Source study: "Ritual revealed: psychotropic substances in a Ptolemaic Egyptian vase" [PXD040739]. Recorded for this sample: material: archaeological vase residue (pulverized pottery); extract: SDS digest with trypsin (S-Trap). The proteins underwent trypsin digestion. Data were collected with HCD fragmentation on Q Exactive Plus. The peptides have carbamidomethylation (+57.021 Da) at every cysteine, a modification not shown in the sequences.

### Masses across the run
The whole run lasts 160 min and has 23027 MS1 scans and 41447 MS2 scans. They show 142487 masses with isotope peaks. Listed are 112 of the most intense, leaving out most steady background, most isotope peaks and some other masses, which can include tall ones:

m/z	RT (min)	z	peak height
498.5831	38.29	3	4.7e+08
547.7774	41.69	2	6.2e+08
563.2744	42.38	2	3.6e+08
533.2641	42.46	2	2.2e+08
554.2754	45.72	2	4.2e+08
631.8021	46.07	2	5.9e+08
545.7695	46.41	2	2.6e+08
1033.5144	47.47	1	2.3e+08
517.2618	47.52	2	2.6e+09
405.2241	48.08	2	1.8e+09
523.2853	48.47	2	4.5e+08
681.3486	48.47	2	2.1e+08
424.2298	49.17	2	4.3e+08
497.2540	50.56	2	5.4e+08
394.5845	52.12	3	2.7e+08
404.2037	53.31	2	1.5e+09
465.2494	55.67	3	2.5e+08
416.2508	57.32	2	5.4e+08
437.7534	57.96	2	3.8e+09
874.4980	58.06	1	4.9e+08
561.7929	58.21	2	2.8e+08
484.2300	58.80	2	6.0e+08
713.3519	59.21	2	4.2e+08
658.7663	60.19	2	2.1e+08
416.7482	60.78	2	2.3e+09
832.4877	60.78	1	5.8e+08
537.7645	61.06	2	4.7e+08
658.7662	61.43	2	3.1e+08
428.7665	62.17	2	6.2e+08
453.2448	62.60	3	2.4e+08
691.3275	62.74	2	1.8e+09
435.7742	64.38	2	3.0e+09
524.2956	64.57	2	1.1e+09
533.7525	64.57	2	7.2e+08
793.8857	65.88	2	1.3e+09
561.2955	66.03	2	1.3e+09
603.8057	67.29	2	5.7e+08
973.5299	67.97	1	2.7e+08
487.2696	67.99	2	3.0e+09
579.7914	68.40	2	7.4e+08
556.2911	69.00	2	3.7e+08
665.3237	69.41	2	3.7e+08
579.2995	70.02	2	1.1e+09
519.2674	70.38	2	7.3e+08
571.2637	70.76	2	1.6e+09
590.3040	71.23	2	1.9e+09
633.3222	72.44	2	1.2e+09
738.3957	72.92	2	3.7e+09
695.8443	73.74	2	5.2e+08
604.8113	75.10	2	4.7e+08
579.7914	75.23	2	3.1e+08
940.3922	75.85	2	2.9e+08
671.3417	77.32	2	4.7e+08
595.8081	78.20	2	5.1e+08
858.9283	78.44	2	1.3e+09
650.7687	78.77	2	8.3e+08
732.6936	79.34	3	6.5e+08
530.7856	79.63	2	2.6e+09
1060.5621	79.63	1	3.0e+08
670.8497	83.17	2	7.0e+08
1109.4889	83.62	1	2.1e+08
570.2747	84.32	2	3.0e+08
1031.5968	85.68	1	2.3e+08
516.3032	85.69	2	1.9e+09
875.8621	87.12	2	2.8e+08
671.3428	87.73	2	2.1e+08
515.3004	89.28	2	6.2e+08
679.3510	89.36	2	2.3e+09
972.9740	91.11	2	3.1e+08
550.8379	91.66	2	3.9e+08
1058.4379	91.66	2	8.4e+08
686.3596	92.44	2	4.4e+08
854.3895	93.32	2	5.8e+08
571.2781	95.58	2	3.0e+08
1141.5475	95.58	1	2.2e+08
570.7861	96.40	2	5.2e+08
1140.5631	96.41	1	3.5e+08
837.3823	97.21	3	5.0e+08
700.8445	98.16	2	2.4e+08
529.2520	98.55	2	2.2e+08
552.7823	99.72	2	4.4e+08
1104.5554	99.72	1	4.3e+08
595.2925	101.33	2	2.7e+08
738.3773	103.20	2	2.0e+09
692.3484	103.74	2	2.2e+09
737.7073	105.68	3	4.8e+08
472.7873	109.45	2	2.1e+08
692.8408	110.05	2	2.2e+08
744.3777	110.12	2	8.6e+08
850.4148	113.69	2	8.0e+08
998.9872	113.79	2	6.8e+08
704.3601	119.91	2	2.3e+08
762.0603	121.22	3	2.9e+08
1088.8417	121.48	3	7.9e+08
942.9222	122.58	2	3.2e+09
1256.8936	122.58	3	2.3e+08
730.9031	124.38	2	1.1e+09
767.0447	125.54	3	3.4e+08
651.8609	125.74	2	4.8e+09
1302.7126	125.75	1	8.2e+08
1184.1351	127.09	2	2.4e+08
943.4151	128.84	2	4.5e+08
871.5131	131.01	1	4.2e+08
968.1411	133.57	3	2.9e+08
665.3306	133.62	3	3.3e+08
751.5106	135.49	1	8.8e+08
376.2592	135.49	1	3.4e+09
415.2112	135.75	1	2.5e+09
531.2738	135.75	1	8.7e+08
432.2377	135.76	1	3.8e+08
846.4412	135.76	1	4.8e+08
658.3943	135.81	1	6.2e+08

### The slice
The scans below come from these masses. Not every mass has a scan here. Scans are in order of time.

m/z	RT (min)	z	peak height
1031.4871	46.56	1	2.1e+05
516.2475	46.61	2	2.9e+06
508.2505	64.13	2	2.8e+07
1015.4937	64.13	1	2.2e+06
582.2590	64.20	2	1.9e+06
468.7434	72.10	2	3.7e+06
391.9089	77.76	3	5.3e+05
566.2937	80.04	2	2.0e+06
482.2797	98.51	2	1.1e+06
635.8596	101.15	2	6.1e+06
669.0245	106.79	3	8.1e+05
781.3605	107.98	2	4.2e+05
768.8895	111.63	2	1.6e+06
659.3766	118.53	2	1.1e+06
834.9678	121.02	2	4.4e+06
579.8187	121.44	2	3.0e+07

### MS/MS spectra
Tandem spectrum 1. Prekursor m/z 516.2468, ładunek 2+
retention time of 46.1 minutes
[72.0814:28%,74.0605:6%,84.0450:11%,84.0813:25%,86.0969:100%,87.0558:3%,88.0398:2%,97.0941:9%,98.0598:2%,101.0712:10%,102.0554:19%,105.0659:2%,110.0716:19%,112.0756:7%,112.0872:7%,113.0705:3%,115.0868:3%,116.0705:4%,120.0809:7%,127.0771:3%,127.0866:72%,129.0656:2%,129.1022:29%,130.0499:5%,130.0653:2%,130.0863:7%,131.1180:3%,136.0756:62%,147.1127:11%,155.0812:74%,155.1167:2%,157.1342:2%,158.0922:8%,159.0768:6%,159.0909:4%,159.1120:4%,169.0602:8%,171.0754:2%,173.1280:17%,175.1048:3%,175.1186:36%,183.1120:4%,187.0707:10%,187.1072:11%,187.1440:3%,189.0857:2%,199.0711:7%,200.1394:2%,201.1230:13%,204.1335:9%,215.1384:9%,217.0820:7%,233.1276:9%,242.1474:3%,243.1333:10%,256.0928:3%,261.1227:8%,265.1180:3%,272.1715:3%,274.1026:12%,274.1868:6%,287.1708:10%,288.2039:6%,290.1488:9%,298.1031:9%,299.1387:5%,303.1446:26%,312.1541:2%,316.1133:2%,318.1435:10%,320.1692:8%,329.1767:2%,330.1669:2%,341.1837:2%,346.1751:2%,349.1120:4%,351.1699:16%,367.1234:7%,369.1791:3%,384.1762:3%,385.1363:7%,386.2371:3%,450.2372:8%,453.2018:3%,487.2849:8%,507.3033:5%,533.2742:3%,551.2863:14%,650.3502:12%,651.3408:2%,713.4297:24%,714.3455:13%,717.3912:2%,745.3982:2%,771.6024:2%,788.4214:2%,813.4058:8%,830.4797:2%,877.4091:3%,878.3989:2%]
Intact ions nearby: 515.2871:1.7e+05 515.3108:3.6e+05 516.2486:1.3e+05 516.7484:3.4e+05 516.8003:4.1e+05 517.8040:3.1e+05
Assignments:
  147.1127 y1
  204.1335 y2
  351.1699 y3
  450.2372 y4
  551.2863 y5
  714.3455 y6
  877.4091 y7
  155.0812 b2
  318.1435 b3
  129.1022 y1-H2O
  130.0863 y1-NH3
  187.1072 y2-NH3
  287.1708 y3-CH4SO
  386.2371 y4-CH4SO
  487.2849 y5-CH4SO
  533.2742 y5-H2O
  650.3502 y6-CH4SO
  127.0866 a2
  290.1488 a3
  72.0814 Imm-V
  74.0605 Imm-T
  84.0813 Imm-K-NH3
  136.0756 Imm-Y
Assignment: GPYYTVM[+15.9949]GK - secure

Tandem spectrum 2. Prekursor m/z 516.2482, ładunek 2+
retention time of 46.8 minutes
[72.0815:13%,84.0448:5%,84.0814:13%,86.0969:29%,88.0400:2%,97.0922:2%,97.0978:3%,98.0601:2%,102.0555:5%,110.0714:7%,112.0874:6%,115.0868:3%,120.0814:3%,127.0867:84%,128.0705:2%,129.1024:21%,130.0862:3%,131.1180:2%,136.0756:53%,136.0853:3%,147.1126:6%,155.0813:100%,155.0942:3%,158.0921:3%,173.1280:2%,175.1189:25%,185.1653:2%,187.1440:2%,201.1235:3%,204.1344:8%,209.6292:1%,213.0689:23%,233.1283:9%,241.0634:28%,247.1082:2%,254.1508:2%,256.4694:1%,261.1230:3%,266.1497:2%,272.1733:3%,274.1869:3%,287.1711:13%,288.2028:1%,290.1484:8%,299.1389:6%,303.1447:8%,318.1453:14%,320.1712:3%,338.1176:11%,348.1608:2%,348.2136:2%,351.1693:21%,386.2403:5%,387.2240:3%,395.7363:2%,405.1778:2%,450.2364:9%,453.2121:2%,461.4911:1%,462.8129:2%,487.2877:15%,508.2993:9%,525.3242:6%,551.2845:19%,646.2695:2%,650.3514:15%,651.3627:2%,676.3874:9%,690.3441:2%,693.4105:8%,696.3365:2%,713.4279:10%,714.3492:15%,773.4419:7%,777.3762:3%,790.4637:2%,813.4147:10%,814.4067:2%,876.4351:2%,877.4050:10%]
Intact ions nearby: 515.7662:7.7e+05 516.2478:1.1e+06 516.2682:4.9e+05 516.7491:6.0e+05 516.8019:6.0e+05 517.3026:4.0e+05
The same precursor as scan 1. Recurring here: scan 1's b3, y1, y2, y3, y4, y5, y6 and y7.
Assignments:
  147.1126 y1
  204.1344 y2
  351.1693 y3
  450.2364 y4
  551.2845 y5
  714.3492 y6
  877.4050 y7
  155.0813 b2
  318.1453 b3
  129.1024 y1-H2O
  130.0862 y1-NH3
  287.1711 y3-CH4SO
  386.2403 y4-CH4SO
  487.2877 y5-CH4SO
  650.3514 y6-CH4SO
  696.3365 y6-H2O
  813.4147 y7-CH4SO
  127.0867 a2
  290.1484 a3
  173.1280 int(TV-CO)
  201.1235 int(TV)
  233.1283 int(PY-CO)
  261.1230 int(PY)
  348.1608 int(TVM[+15.9949])
  405.1778 int(TVM[+15.9949]G)
  72.0815 Imm-V
  84.0814 Imm-K-NH3
  136.0756 Imm-Y
Assignment: GPYYTVM[+15.9949]GK - secure

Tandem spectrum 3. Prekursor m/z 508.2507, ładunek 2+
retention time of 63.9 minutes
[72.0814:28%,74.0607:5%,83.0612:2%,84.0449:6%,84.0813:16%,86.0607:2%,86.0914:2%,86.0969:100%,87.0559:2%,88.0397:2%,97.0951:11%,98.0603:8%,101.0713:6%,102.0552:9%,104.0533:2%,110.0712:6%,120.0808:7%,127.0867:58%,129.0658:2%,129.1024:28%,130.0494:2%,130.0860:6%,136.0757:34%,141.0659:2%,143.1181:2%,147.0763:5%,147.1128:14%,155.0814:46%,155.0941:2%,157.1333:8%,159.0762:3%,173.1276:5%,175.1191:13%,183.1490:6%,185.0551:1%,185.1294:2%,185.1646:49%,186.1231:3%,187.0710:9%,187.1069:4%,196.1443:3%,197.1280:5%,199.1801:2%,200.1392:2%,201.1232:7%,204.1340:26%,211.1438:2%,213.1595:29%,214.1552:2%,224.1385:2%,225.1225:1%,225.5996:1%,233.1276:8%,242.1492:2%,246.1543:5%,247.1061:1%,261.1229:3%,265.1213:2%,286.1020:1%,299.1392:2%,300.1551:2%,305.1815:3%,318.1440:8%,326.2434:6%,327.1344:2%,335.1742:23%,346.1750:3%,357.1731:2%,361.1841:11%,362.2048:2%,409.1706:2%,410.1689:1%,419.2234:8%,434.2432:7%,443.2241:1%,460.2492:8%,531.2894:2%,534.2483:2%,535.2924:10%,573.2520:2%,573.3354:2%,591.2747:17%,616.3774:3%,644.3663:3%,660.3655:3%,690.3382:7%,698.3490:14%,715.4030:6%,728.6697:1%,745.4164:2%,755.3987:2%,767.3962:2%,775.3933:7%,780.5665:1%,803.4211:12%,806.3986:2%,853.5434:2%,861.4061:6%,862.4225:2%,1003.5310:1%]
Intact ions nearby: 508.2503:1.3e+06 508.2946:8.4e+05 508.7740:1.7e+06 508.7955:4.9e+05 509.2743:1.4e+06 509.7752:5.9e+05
Against scan 1, this peptide measures about 15.99 Da lighter. The peaks in common include that scan's b2, b3, y1 and y2. Shifted by that mass: scan 1's y3 to 335.1742, y4 to 434.2432, y5 to 535.2924, y6 to 698.3490.
Assignments:
  147.1128 y1
  204.1340 y2
  335.1742 y3
  434.2432 y4
  535.2924 y5
  698.3490 y6
  155.0814 b2
  318.1440 b3
  129.1024 y1-H2O
  130.0860 y1-NH3
  186.1231 y2-H2O
  187.1069 y2-NH3
  127.0867 a2
  72.0814 Imm-V
  74.0607 Imm-T
  84.0813 Imm-K-NH3
  104.0533 Imm-M
  136.0757 Imm-Y
Assignment: GPYYTVMGK - secure
Likely interfering peptide: QLDSIVGER [z=2] - y1 175.1191, b2 242.1492, y3 361.1841, y4 460.2492, y5 573.3354, y6 660.3655, y7 775.3933

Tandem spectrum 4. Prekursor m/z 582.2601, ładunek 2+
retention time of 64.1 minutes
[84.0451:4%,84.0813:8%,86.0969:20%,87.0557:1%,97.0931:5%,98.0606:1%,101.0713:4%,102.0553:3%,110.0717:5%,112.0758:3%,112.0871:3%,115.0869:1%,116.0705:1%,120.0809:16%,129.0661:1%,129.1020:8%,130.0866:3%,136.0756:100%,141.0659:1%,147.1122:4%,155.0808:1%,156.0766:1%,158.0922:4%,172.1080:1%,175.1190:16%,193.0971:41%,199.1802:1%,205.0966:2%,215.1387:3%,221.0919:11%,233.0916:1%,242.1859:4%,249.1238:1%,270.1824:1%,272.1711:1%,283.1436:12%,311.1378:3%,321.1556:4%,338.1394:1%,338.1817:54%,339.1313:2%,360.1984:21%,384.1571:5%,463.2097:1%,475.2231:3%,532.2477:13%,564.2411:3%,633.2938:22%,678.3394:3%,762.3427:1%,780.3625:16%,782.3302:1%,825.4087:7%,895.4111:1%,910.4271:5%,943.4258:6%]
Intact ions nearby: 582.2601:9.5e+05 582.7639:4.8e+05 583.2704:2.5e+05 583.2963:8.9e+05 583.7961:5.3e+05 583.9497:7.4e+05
Assignments:
  175.1190 y1
  360.1984 y4
  475.2231 y5
  532.2477 y6
  633.2938 y7
  780.3625 y8
  943.4258 y9
  221.0919 b2
  384.1571 b3
  158.0922 y1-NH3
  463.2097 y9-H2O(2+)
  193.0971 a2
  101.0713 int(GA-CO)
  129.0661 int(GA)
  249.1238 int(FT)
  283.1436 int(YF-CO)
  311.1378 int(YF)
  112.0871 Imm-R-NH3
  120.0809 Imm-F
  136.0756 Imm-Y
Assignment: GYYFTGDGAGR - secure

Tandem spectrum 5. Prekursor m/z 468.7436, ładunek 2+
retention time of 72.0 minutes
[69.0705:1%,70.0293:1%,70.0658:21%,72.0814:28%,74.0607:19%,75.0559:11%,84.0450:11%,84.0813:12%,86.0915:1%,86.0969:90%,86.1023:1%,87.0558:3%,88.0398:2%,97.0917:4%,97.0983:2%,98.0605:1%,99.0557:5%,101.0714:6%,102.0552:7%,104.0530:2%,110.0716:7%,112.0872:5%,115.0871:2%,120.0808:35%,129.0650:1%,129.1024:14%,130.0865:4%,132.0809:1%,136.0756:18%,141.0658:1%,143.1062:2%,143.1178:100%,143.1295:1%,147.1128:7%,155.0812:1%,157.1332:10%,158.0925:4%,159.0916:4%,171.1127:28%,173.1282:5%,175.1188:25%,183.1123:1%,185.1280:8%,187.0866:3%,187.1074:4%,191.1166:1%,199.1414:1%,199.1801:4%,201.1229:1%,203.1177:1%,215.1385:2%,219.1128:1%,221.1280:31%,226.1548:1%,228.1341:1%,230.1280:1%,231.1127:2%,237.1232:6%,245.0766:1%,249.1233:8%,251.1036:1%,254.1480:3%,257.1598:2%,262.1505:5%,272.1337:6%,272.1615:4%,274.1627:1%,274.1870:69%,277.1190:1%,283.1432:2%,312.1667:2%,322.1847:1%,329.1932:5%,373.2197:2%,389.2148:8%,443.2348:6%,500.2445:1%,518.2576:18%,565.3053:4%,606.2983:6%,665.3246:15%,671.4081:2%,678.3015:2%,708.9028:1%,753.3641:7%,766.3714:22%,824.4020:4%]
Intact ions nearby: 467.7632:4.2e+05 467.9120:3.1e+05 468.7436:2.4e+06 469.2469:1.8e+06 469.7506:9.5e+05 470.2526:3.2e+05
Assignments:
  175.1188 y1
  274.1870 y2
  389.2148 y3
  518.2576 y4
  665.3246 y5
  766.3714 y6
  171.1127 b2
  272.1615 b3
  158.0925 y1-NH3
  257.1598 y2-NH3
  500.2445 y4-H2O
  254.1480 b3-H2O
  143.1178 a2
  215.1385 int(IT)
  221.1280 int(TF-CO)
  231.1127 int(TF-H2O)
  245.0766 int(ED)
  249.1233 int(TF)
  277.1190 int(FE)
  72.0814 Imm-V
  74.0607 Imm-T
  84.0450 Imm-E-H2O
  86.0969 Imm-L/I
  88.0398 Imm-D
  102.0552 Imm-E
  112.0872 Imm-R-NH3
  120.0808 Imm-F
Assignment: GITFEDVR - secure

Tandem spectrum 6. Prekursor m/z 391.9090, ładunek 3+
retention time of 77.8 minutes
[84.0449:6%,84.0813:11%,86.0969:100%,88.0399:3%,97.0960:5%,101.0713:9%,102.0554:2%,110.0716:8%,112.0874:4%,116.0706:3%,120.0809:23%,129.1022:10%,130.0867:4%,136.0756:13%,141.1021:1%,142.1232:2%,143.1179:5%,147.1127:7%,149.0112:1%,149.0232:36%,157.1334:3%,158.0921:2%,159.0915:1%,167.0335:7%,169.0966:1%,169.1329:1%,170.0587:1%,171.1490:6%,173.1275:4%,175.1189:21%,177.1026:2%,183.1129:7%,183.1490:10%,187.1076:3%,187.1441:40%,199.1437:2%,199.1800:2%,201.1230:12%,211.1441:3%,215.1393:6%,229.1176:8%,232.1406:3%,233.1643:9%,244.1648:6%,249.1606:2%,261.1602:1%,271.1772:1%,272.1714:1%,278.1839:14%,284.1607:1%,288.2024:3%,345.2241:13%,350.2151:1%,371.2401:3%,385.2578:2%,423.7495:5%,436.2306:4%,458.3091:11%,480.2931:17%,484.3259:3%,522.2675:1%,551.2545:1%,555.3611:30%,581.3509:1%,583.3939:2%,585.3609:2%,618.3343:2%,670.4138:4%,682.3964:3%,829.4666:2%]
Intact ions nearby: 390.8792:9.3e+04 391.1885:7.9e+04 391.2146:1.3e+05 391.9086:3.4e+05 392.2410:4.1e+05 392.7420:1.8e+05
Assignments:
  175.1189 y1
  288.2024 y2
  385.2578 y3
  271.1772 y4(2+)
  350.2151 y6(2+)
  423.7495 y7(2+)
  480.2931 y8(2+)
  215.1393 b2
  158.0921 y1-NH3
  581.3509 y5-NH3
  682.3964 y6-NH3
  829.4666 y7-NH3
  187.1441 a2
  183.1490 int(PL-CO)
  211.1441 int(PL)
  233.1643 int(IF-CO)
  261.1602 int(IF)
  86.0969 Imm-L/I
  112.0874 Imm-R-NH3
  120.0809 Imm-F
Assignment: TIIFTGRPLR - probable

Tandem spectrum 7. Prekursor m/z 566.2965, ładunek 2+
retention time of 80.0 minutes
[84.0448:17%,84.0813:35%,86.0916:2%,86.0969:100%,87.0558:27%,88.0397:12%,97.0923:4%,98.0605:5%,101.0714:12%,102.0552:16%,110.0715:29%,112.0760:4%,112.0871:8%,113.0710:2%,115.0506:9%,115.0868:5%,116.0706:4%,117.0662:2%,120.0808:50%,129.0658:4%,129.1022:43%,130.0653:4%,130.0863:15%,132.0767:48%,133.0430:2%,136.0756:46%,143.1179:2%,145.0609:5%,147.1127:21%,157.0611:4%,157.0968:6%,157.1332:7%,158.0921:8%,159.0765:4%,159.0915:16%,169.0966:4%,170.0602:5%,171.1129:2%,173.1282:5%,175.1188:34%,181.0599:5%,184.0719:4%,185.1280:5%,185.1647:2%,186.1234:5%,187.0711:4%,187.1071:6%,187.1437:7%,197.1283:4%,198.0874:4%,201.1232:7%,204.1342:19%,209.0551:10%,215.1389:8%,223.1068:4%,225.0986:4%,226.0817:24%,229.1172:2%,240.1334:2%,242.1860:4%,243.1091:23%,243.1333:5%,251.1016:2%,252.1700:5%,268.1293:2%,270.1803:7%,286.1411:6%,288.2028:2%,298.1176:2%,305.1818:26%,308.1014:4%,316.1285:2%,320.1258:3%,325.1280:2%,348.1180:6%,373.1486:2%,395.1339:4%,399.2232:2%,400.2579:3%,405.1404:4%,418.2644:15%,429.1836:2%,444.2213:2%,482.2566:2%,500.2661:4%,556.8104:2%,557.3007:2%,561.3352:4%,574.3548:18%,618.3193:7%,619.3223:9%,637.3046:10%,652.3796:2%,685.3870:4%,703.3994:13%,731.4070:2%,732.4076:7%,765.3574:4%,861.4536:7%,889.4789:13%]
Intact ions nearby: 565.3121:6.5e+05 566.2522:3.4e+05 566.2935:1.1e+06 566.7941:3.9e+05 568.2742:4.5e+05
Assignments:
  147.1127 y1
  204.1342 y2
  305.1818 y3
  418.2644 y4
  574.3548 y6
  703.3994 y7
  889.4789 y8
  243.1091 b2
  429.1836 b3
  129.1022 y1-H2O
  130.0863 y1-NH3
  186.1234 y2-H2O
  187.1071 y2-NH3
  400.2579 y4-H2O
  685.3870 y7-H2O
  500.2661 y9-H2O(2+)
  225.0986 b2-H2O
  226.0817 b2-NH3
  87.0558 a1
  268.1293 int(EGV-H2O)
  270.1803 int(GVL)
  286.1411 int(EGV)
  373.1486 int(WEG)
  399.2232 int(EGVL)
  84.0448 Imm-E-H2O
  84.0813 Imm-K-NH3
  86.0969 Imm-L/I
  101.0714 Imm-Q
  102.0552 Imm-E
  159.0915 Imm-W
Assignment: NQWEGVLTGK - secure

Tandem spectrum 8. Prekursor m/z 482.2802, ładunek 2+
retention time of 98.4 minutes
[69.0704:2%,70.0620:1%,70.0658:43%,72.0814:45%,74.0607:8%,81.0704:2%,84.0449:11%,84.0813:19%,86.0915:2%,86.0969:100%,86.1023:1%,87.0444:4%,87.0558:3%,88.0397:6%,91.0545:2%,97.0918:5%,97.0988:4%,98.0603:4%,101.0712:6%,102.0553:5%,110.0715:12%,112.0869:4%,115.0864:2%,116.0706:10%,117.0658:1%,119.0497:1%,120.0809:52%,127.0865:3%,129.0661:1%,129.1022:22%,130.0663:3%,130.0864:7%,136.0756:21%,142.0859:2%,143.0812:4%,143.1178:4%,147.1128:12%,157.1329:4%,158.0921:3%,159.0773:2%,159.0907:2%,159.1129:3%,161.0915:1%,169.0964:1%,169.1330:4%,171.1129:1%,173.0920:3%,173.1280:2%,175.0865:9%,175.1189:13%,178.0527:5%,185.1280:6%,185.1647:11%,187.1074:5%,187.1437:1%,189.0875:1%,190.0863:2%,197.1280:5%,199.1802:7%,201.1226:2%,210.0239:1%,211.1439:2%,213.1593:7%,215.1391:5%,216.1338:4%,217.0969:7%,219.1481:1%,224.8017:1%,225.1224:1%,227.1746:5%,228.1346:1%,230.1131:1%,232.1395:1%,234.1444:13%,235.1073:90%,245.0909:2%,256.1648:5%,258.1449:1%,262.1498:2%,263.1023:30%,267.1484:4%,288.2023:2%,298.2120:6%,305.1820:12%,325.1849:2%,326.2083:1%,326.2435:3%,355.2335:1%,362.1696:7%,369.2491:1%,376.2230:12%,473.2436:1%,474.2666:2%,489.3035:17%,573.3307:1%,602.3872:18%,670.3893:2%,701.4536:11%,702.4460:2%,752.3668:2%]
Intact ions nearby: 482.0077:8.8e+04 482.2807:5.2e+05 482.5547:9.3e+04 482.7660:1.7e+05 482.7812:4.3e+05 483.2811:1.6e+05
Assignments:
  147.1128 y1
  234.1444 y2
  305.1820 y3
  376.2230 y4
  489.3035 y5
  602.3872 y6
  701.4536 y7
  263.1023 b2
  362.1696 b3
  129.1022 y1-H2O
  130.0864 y1-NH3
  216.1338 y2-H2O
  245.0909 b2-H2O
  88.0397 a1
  235.1073 a2
  115.0864 int(AA-CO)
  143.0812 int(AA)
  157.1329 int(LA-CO)
  159.0773 int(AS)
  185.1280 int(LA)
  185.1647 int(VI-CO)
  199.1802 int(IL-CO)
  213.1593 int(VI)
  227.1746 int(IL)
  230.1131 int(AAS)
  256.1648 int(LAA)
  298.2120 int(ILA)
  326.2435 int(VIL)
  369.2491 int(ILAA)
  72.0814 Imm-V
  84.0813 Imm-K-NH3
  86.0969 Imm-L/I
  120.0809 Imm-F
Assignment: DFVILAASK - secure

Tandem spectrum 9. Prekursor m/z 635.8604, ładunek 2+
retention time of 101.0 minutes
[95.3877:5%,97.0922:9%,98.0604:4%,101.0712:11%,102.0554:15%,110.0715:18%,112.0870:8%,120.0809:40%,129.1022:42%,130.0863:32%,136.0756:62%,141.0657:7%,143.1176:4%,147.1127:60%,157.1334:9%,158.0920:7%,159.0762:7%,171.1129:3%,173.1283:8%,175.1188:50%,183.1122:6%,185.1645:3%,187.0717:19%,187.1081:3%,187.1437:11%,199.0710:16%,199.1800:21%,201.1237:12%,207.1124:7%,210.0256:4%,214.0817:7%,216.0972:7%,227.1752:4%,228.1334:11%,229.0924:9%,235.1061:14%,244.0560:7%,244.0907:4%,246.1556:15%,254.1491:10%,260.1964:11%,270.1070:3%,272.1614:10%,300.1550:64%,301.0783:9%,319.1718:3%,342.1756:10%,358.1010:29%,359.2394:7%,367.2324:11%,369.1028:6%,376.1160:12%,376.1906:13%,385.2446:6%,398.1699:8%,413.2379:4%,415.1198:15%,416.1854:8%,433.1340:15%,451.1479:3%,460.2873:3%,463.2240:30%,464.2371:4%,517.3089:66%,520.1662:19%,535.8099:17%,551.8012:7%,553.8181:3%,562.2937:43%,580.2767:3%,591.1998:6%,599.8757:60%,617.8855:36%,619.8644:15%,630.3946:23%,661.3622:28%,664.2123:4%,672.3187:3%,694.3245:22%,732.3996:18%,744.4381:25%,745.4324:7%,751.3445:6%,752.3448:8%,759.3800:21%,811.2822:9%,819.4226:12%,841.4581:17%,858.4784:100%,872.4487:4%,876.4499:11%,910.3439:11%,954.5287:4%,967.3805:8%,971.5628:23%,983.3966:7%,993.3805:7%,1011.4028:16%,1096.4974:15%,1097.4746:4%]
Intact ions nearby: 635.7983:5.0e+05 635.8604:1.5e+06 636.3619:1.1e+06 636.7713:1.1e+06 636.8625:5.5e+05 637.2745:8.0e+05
Assignments:
  175.1188 y1
  246.1556 y2
  359.2394 y3
  460.2873 y4
  517.3089 y5
  630.3946 y6
  744.4381 y7
  858.4784 y8
  971.5628 y9
  187.0717 b2
  300.1550 b3
  413.2379 b4
  158.0920 y1-NH3
  841.4581 y8-NH3
  954.5287 y9-NH3
  159.0762 a2
  272.1614 a3
  385.2446 a4
  342.1756 int(INN)
  112.0870 Imm-R-NH3
Assignment: ADLINNLGTIAR - secure

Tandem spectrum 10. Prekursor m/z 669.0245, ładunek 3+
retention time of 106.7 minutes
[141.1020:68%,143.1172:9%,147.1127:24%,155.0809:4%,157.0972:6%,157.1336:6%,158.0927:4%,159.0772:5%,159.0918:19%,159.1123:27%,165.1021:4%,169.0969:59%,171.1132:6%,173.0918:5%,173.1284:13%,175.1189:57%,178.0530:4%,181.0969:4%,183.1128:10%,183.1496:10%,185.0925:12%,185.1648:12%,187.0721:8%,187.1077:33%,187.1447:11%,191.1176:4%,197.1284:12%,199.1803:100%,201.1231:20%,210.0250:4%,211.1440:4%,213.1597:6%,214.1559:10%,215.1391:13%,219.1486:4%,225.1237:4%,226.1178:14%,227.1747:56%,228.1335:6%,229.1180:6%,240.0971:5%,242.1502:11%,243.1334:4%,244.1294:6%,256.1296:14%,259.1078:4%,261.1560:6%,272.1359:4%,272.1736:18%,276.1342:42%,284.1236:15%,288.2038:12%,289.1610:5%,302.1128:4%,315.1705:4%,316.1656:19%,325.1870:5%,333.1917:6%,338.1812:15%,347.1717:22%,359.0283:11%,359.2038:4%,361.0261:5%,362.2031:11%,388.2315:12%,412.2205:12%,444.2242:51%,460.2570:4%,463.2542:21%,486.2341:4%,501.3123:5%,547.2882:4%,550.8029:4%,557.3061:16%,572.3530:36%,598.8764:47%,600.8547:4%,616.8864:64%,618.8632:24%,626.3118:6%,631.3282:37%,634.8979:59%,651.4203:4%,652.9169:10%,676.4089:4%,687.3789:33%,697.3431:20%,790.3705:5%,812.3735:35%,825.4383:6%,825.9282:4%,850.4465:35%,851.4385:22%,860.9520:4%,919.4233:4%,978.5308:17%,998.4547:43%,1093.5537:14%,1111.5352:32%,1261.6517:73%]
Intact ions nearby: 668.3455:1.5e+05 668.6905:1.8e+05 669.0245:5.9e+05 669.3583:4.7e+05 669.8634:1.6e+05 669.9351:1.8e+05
Assignments:
  175.1189 y1
  289.1610 y2
  388.2315 y3
  501.3123 y4
  572.3530 y5
  687.3789 y6
  850.4465 y7
  978.5308 y8
  1093.5537 y9
  547.2882 y9(2+)
  1261.6517 y11
  631.3282 y11(2+)
  825.4383 y14(2+)
  860.9520 y15(2+)
  187.1077 b2
  158.0927 y1-NH3
  272.1359 y2-NH3
  169.0969 b2-H2O
  159.1123 a2
  256.1296 int(SPA)
  284.1236 int(PAD)
  316.1656 int(PAF)
  347.1717 int(AFQ)
  412.2205 int(PADK)
  444.2242 int(PAFQ)
  460.2570 int(AFQI)
  557.3061 int(PAFQI)
Assignment: VSPAFQIPADKYDALVNR isolated at M+1 - secure

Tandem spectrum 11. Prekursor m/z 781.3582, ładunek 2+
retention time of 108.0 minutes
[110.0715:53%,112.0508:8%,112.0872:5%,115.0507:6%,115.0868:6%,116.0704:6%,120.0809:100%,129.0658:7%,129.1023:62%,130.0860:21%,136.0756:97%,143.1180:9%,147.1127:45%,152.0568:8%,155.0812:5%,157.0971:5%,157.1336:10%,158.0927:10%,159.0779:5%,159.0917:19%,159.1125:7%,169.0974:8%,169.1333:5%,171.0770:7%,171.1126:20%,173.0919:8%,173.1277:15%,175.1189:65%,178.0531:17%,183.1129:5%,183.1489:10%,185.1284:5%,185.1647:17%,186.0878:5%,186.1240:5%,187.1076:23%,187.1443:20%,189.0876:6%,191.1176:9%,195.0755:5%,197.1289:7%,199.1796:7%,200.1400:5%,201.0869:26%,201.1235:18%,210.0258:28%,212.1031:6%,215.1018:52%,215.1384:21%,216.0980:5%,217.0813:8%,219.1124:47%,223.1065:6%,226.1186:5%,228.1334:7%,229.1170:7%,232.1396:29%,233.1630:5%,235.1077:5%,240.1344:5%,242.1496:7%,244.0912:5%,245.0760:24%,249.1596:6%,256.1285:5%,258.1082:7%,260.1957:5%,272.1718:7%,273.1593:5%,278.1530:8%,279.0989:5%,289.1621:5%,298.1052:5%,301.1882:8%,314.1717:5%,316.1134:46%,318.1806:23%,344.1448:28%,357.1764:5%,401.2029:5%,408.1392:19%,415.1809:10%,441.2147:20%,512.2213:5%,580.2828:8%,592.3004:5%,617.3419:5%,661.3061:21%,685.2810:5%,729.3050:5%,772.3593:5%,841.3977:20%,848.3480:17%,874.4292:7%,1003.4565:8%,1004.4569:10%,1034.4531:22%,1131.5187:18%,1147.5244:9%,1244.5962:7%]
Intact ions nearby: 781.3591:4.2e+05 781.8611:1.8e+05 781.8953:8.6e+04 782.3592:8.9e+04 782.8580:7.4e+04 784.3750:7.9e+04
Assignments:
  147.1127 y1
  278.1530 y2
  441.2147 y3
  685.2810 y5
  848.3480 y6
  1034.4531 y8
  1147.5244 y9
  215.1018 b2
  344.1448 b3
  415.1809 b4
  129.1023 y1-H2O
  130.0860 y1-NH3
  187.1076 a2
  772.3593 precursor-H2O(2+)
  298.1052 int(DEA-H2O)
  314.1717 int(EAL)
  316.1134 int(DEA)
  401.2029 int(EALS)
  408.1392 int(YDE)
  136.0756 Imm-Y
Assignment: VDEALSVYDEYMK - secure

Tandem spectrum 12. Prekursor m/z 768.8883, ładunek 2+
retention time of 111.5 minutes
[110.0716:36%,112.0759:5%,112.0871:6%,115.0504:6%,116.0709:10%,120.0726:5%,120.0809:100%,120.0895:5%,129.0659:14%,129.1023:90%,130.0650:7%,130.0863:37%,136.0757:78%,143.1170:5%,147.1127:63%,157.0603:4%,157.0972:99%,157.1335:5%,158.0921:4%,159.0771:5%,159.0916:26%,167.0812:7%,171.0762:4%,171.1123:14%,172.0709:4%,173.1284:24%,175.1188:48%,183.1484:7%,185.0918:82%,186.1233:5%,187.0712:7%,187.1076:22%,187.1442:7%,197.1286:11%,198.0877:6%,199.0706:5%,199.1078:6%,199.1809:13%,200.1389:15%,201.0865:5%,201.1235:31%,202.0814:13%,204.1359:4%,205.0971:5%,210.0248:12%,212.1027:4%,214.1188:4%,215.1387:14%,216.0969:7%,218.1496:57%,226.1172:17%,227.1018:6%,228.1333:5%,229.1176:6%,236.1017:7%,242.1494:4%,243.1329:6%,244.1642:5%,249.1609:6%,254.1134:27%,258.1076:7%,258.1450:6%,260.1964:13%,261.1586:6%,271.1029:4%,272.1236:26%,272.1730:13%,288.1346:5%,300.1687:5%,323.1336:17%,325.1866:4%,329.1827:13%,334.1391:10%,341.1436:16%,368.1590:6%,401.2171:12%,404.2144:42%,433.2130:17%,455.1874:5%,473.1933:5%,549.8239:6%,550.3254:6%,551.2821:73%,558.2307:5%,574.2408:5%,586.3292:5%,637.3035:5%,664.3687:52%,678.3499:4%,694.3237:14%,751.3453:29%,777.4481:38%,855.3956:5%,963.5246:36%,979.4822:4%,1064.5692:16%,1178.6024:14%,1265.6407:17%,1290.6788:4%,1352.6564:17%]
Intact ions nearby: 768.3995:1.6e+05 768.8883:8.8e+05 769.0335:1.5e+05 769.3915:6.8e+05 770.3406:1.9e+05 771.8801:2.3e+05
Assignments:
  147.1127 y1
  218.1496 y2
  404.2144 y4
  551.2821 y5
  664.3687 y6
  777.4481 y7
  963.5246 y8
  1064.5692 y9
  1178.6024 y10
  1265.6407 y11
  185.0918 b2
  272.1236 b3
  473.1933 b5
  574.2408 b6
  129.1023 y1-H2O
  130.0863 y1-NH3
  200.1389 y2-H2O
  201.1235 y2-NH3
  329.1827 y3-H2O
  167.0812 b2-H2O
  254.1134 b3-H2O
  341.1436 b4-H2O
  455.1874 b5-H2O
  855.3956 b8-H2O
  157.0972 a2
  159.0771 int(GE-CO)
  187.0712 int(GE)
  198.0877 int(NT-H2O)
  201.0865 int(EA)
  202.0814 int(SN)
  205.0971 int(FG)
  216.0969 int(NT)
  258.1076 int(GEA)
  261.1586 int(IF)
  272.1730 int(WI-CO)
  288.1346 int(TW)
  300.1687 int(WI)
  334.1391 int(FGE)
  401.2171 int(TWI)
  120.0809 Imm-F
  159.0916 Imm-W
Assignment: SPSSNTWIIFGEAK - secure

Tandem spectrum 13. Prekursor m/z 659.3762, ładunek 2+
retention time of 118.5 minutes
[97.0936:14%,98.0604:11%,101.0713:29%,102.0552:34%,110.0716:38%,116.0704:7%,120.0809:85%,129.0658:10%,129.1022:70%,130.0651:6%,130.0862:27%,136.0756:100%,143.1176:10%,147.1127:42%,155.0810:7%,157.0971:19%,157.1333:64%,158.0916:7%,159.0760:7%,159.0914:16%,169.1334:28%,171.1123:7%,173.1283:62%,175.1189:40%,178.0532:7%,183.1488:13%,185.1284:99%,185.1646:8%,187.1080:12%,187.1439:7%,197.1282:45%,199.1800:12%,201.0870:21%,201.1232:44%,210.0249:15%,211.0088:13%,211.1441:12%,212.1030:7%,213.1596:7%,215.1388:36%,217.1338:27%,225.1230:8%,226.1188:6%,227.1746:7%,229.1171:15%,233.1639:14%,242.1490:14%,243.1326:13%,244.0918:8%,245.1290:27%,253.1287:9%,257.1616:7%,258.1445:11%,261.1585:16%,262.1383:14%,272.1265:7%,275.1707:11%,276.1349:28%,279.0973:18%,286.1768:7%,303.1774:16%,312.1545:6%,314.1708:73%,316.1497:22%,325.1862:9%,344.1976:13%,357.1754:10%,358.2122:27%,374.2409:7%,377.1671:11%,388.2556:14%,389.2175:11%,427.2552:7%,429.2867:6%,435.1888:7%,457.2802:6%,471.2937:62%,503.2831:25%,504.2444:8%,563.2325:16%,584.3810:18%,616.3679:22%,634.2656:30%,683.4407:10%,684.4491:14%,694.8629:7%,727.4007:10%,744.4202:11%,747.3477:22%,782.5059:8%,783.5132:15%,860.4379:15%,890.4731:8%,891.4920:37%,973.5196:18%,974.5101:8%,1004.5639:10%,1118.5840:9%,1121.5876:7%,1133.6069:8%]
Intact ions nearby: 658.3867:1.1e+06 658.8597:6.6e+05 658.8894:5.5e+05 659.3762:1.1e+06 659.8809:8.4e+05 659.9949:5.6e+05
Assignments:
  147.1127 y1
  388.2556 y4
  891.4920 y9
  243.1326 b2
  314.1708 b3
  427.2552 b4
  129.1022 y1-H2O
  130.0862 y1-NH3
  225.1230 b2-H2O
  215.1388 a2
  286.1768 a3
  102.0552 Imm-E
  120.0809 Imm-F
Assignment: LEALAADVFAGLK - favoured

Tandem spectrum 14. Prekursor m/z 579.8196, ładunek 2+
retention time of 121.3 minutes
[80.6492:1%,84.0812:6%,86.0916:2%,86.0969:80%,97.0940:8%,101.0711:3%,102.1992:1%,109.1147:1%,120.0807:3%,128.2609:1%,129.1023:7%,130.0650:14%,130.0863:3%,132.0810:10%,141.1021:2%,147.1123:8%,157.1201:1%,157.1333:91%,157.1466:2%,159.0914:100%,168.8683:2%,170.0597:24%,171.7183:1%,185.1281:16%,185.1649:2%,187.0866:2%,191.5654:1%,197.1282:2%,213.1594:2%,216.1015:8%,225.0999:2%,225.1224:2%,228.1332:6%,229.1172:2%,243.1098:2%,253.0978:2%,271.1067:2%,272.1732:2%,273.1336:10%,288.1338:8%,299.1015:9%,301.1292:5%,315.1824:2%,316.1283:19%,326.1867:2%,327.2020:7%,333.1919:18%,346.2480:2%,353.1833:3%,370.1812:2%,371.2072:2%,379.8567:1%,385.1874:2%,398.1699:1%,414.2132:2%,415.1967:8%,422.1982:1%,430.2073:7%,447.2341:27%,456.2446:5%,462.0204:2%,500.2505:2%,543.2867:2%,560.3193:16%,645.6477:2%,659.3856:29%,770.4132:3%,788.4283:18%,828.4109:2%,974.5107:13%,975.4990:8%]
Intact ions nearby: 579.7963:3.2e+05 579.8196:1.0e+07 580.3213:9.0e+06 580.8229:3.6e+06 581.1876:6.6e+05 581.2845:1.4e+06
Assignments:
  147.1123 y1
  333.1919 y2
  447.2341 y3
  560.3193 y4
  659.3856 y5
  788.4283 y6
  974.5107 y7
  185.1281 b2
  371.2072 b3
  500.2505 b4
  129.1023 y1-H2O
  130.0863 y1-NH3
  315.1824 y2-H2O
  430.2073 y3-NH3
  543.2867 y4-NH3
  770.4132 y6-H2O
  157.1333 a2
  185.1649 int(VI-CO)
  213.1594 int(VI)
  228.1332 int(IN)
  229.1172 int(EV)
  273.1336 int(NW-CO)
  288.1338 int(WE-CO)
  301.1292 int(NW)
  316.1283 int(WE)
  327.2020 int(VIN)
  414.2132 int(INW)
  415.1967 int(WEV)
  456.2446 int(EVIN)
  84.0812 Imm-K-NH3
  86.0969 Imm-L/I
  159.0914 Imm-W
Assignment: AIWEVINWK - secure

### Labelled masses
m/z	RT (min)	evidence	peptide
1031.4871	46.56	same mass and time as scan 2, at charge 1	GPYYTVM[+15.9949]GK
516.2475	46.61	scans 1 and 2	GPYYTVM[+15.9949]GK
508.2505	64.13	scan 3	GPYYTVMGK
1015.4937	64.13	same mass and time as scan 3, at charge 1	GPYYTVMGK
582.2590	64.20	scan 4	GYYFTGDGAGR
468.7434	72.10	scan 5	GITFEDVR
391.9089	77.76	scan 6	TIIFTGRPLR
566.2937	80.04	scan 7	NQWEGVLTGK
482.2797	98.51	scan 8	DFVILAASK
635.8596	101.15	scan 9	ADLINNLGTIAR
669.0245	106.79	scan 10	VSPAFQIPADKYDALVNR isolated at M+1
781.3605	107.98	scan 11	VDEALSVYDEYMK
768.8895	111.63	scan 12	SPSSNTWIIFGEAK
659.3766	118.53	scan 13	LEALAADVFAGLK (uncertain)
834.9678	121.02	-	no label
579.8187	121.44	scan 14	AIWEVINWK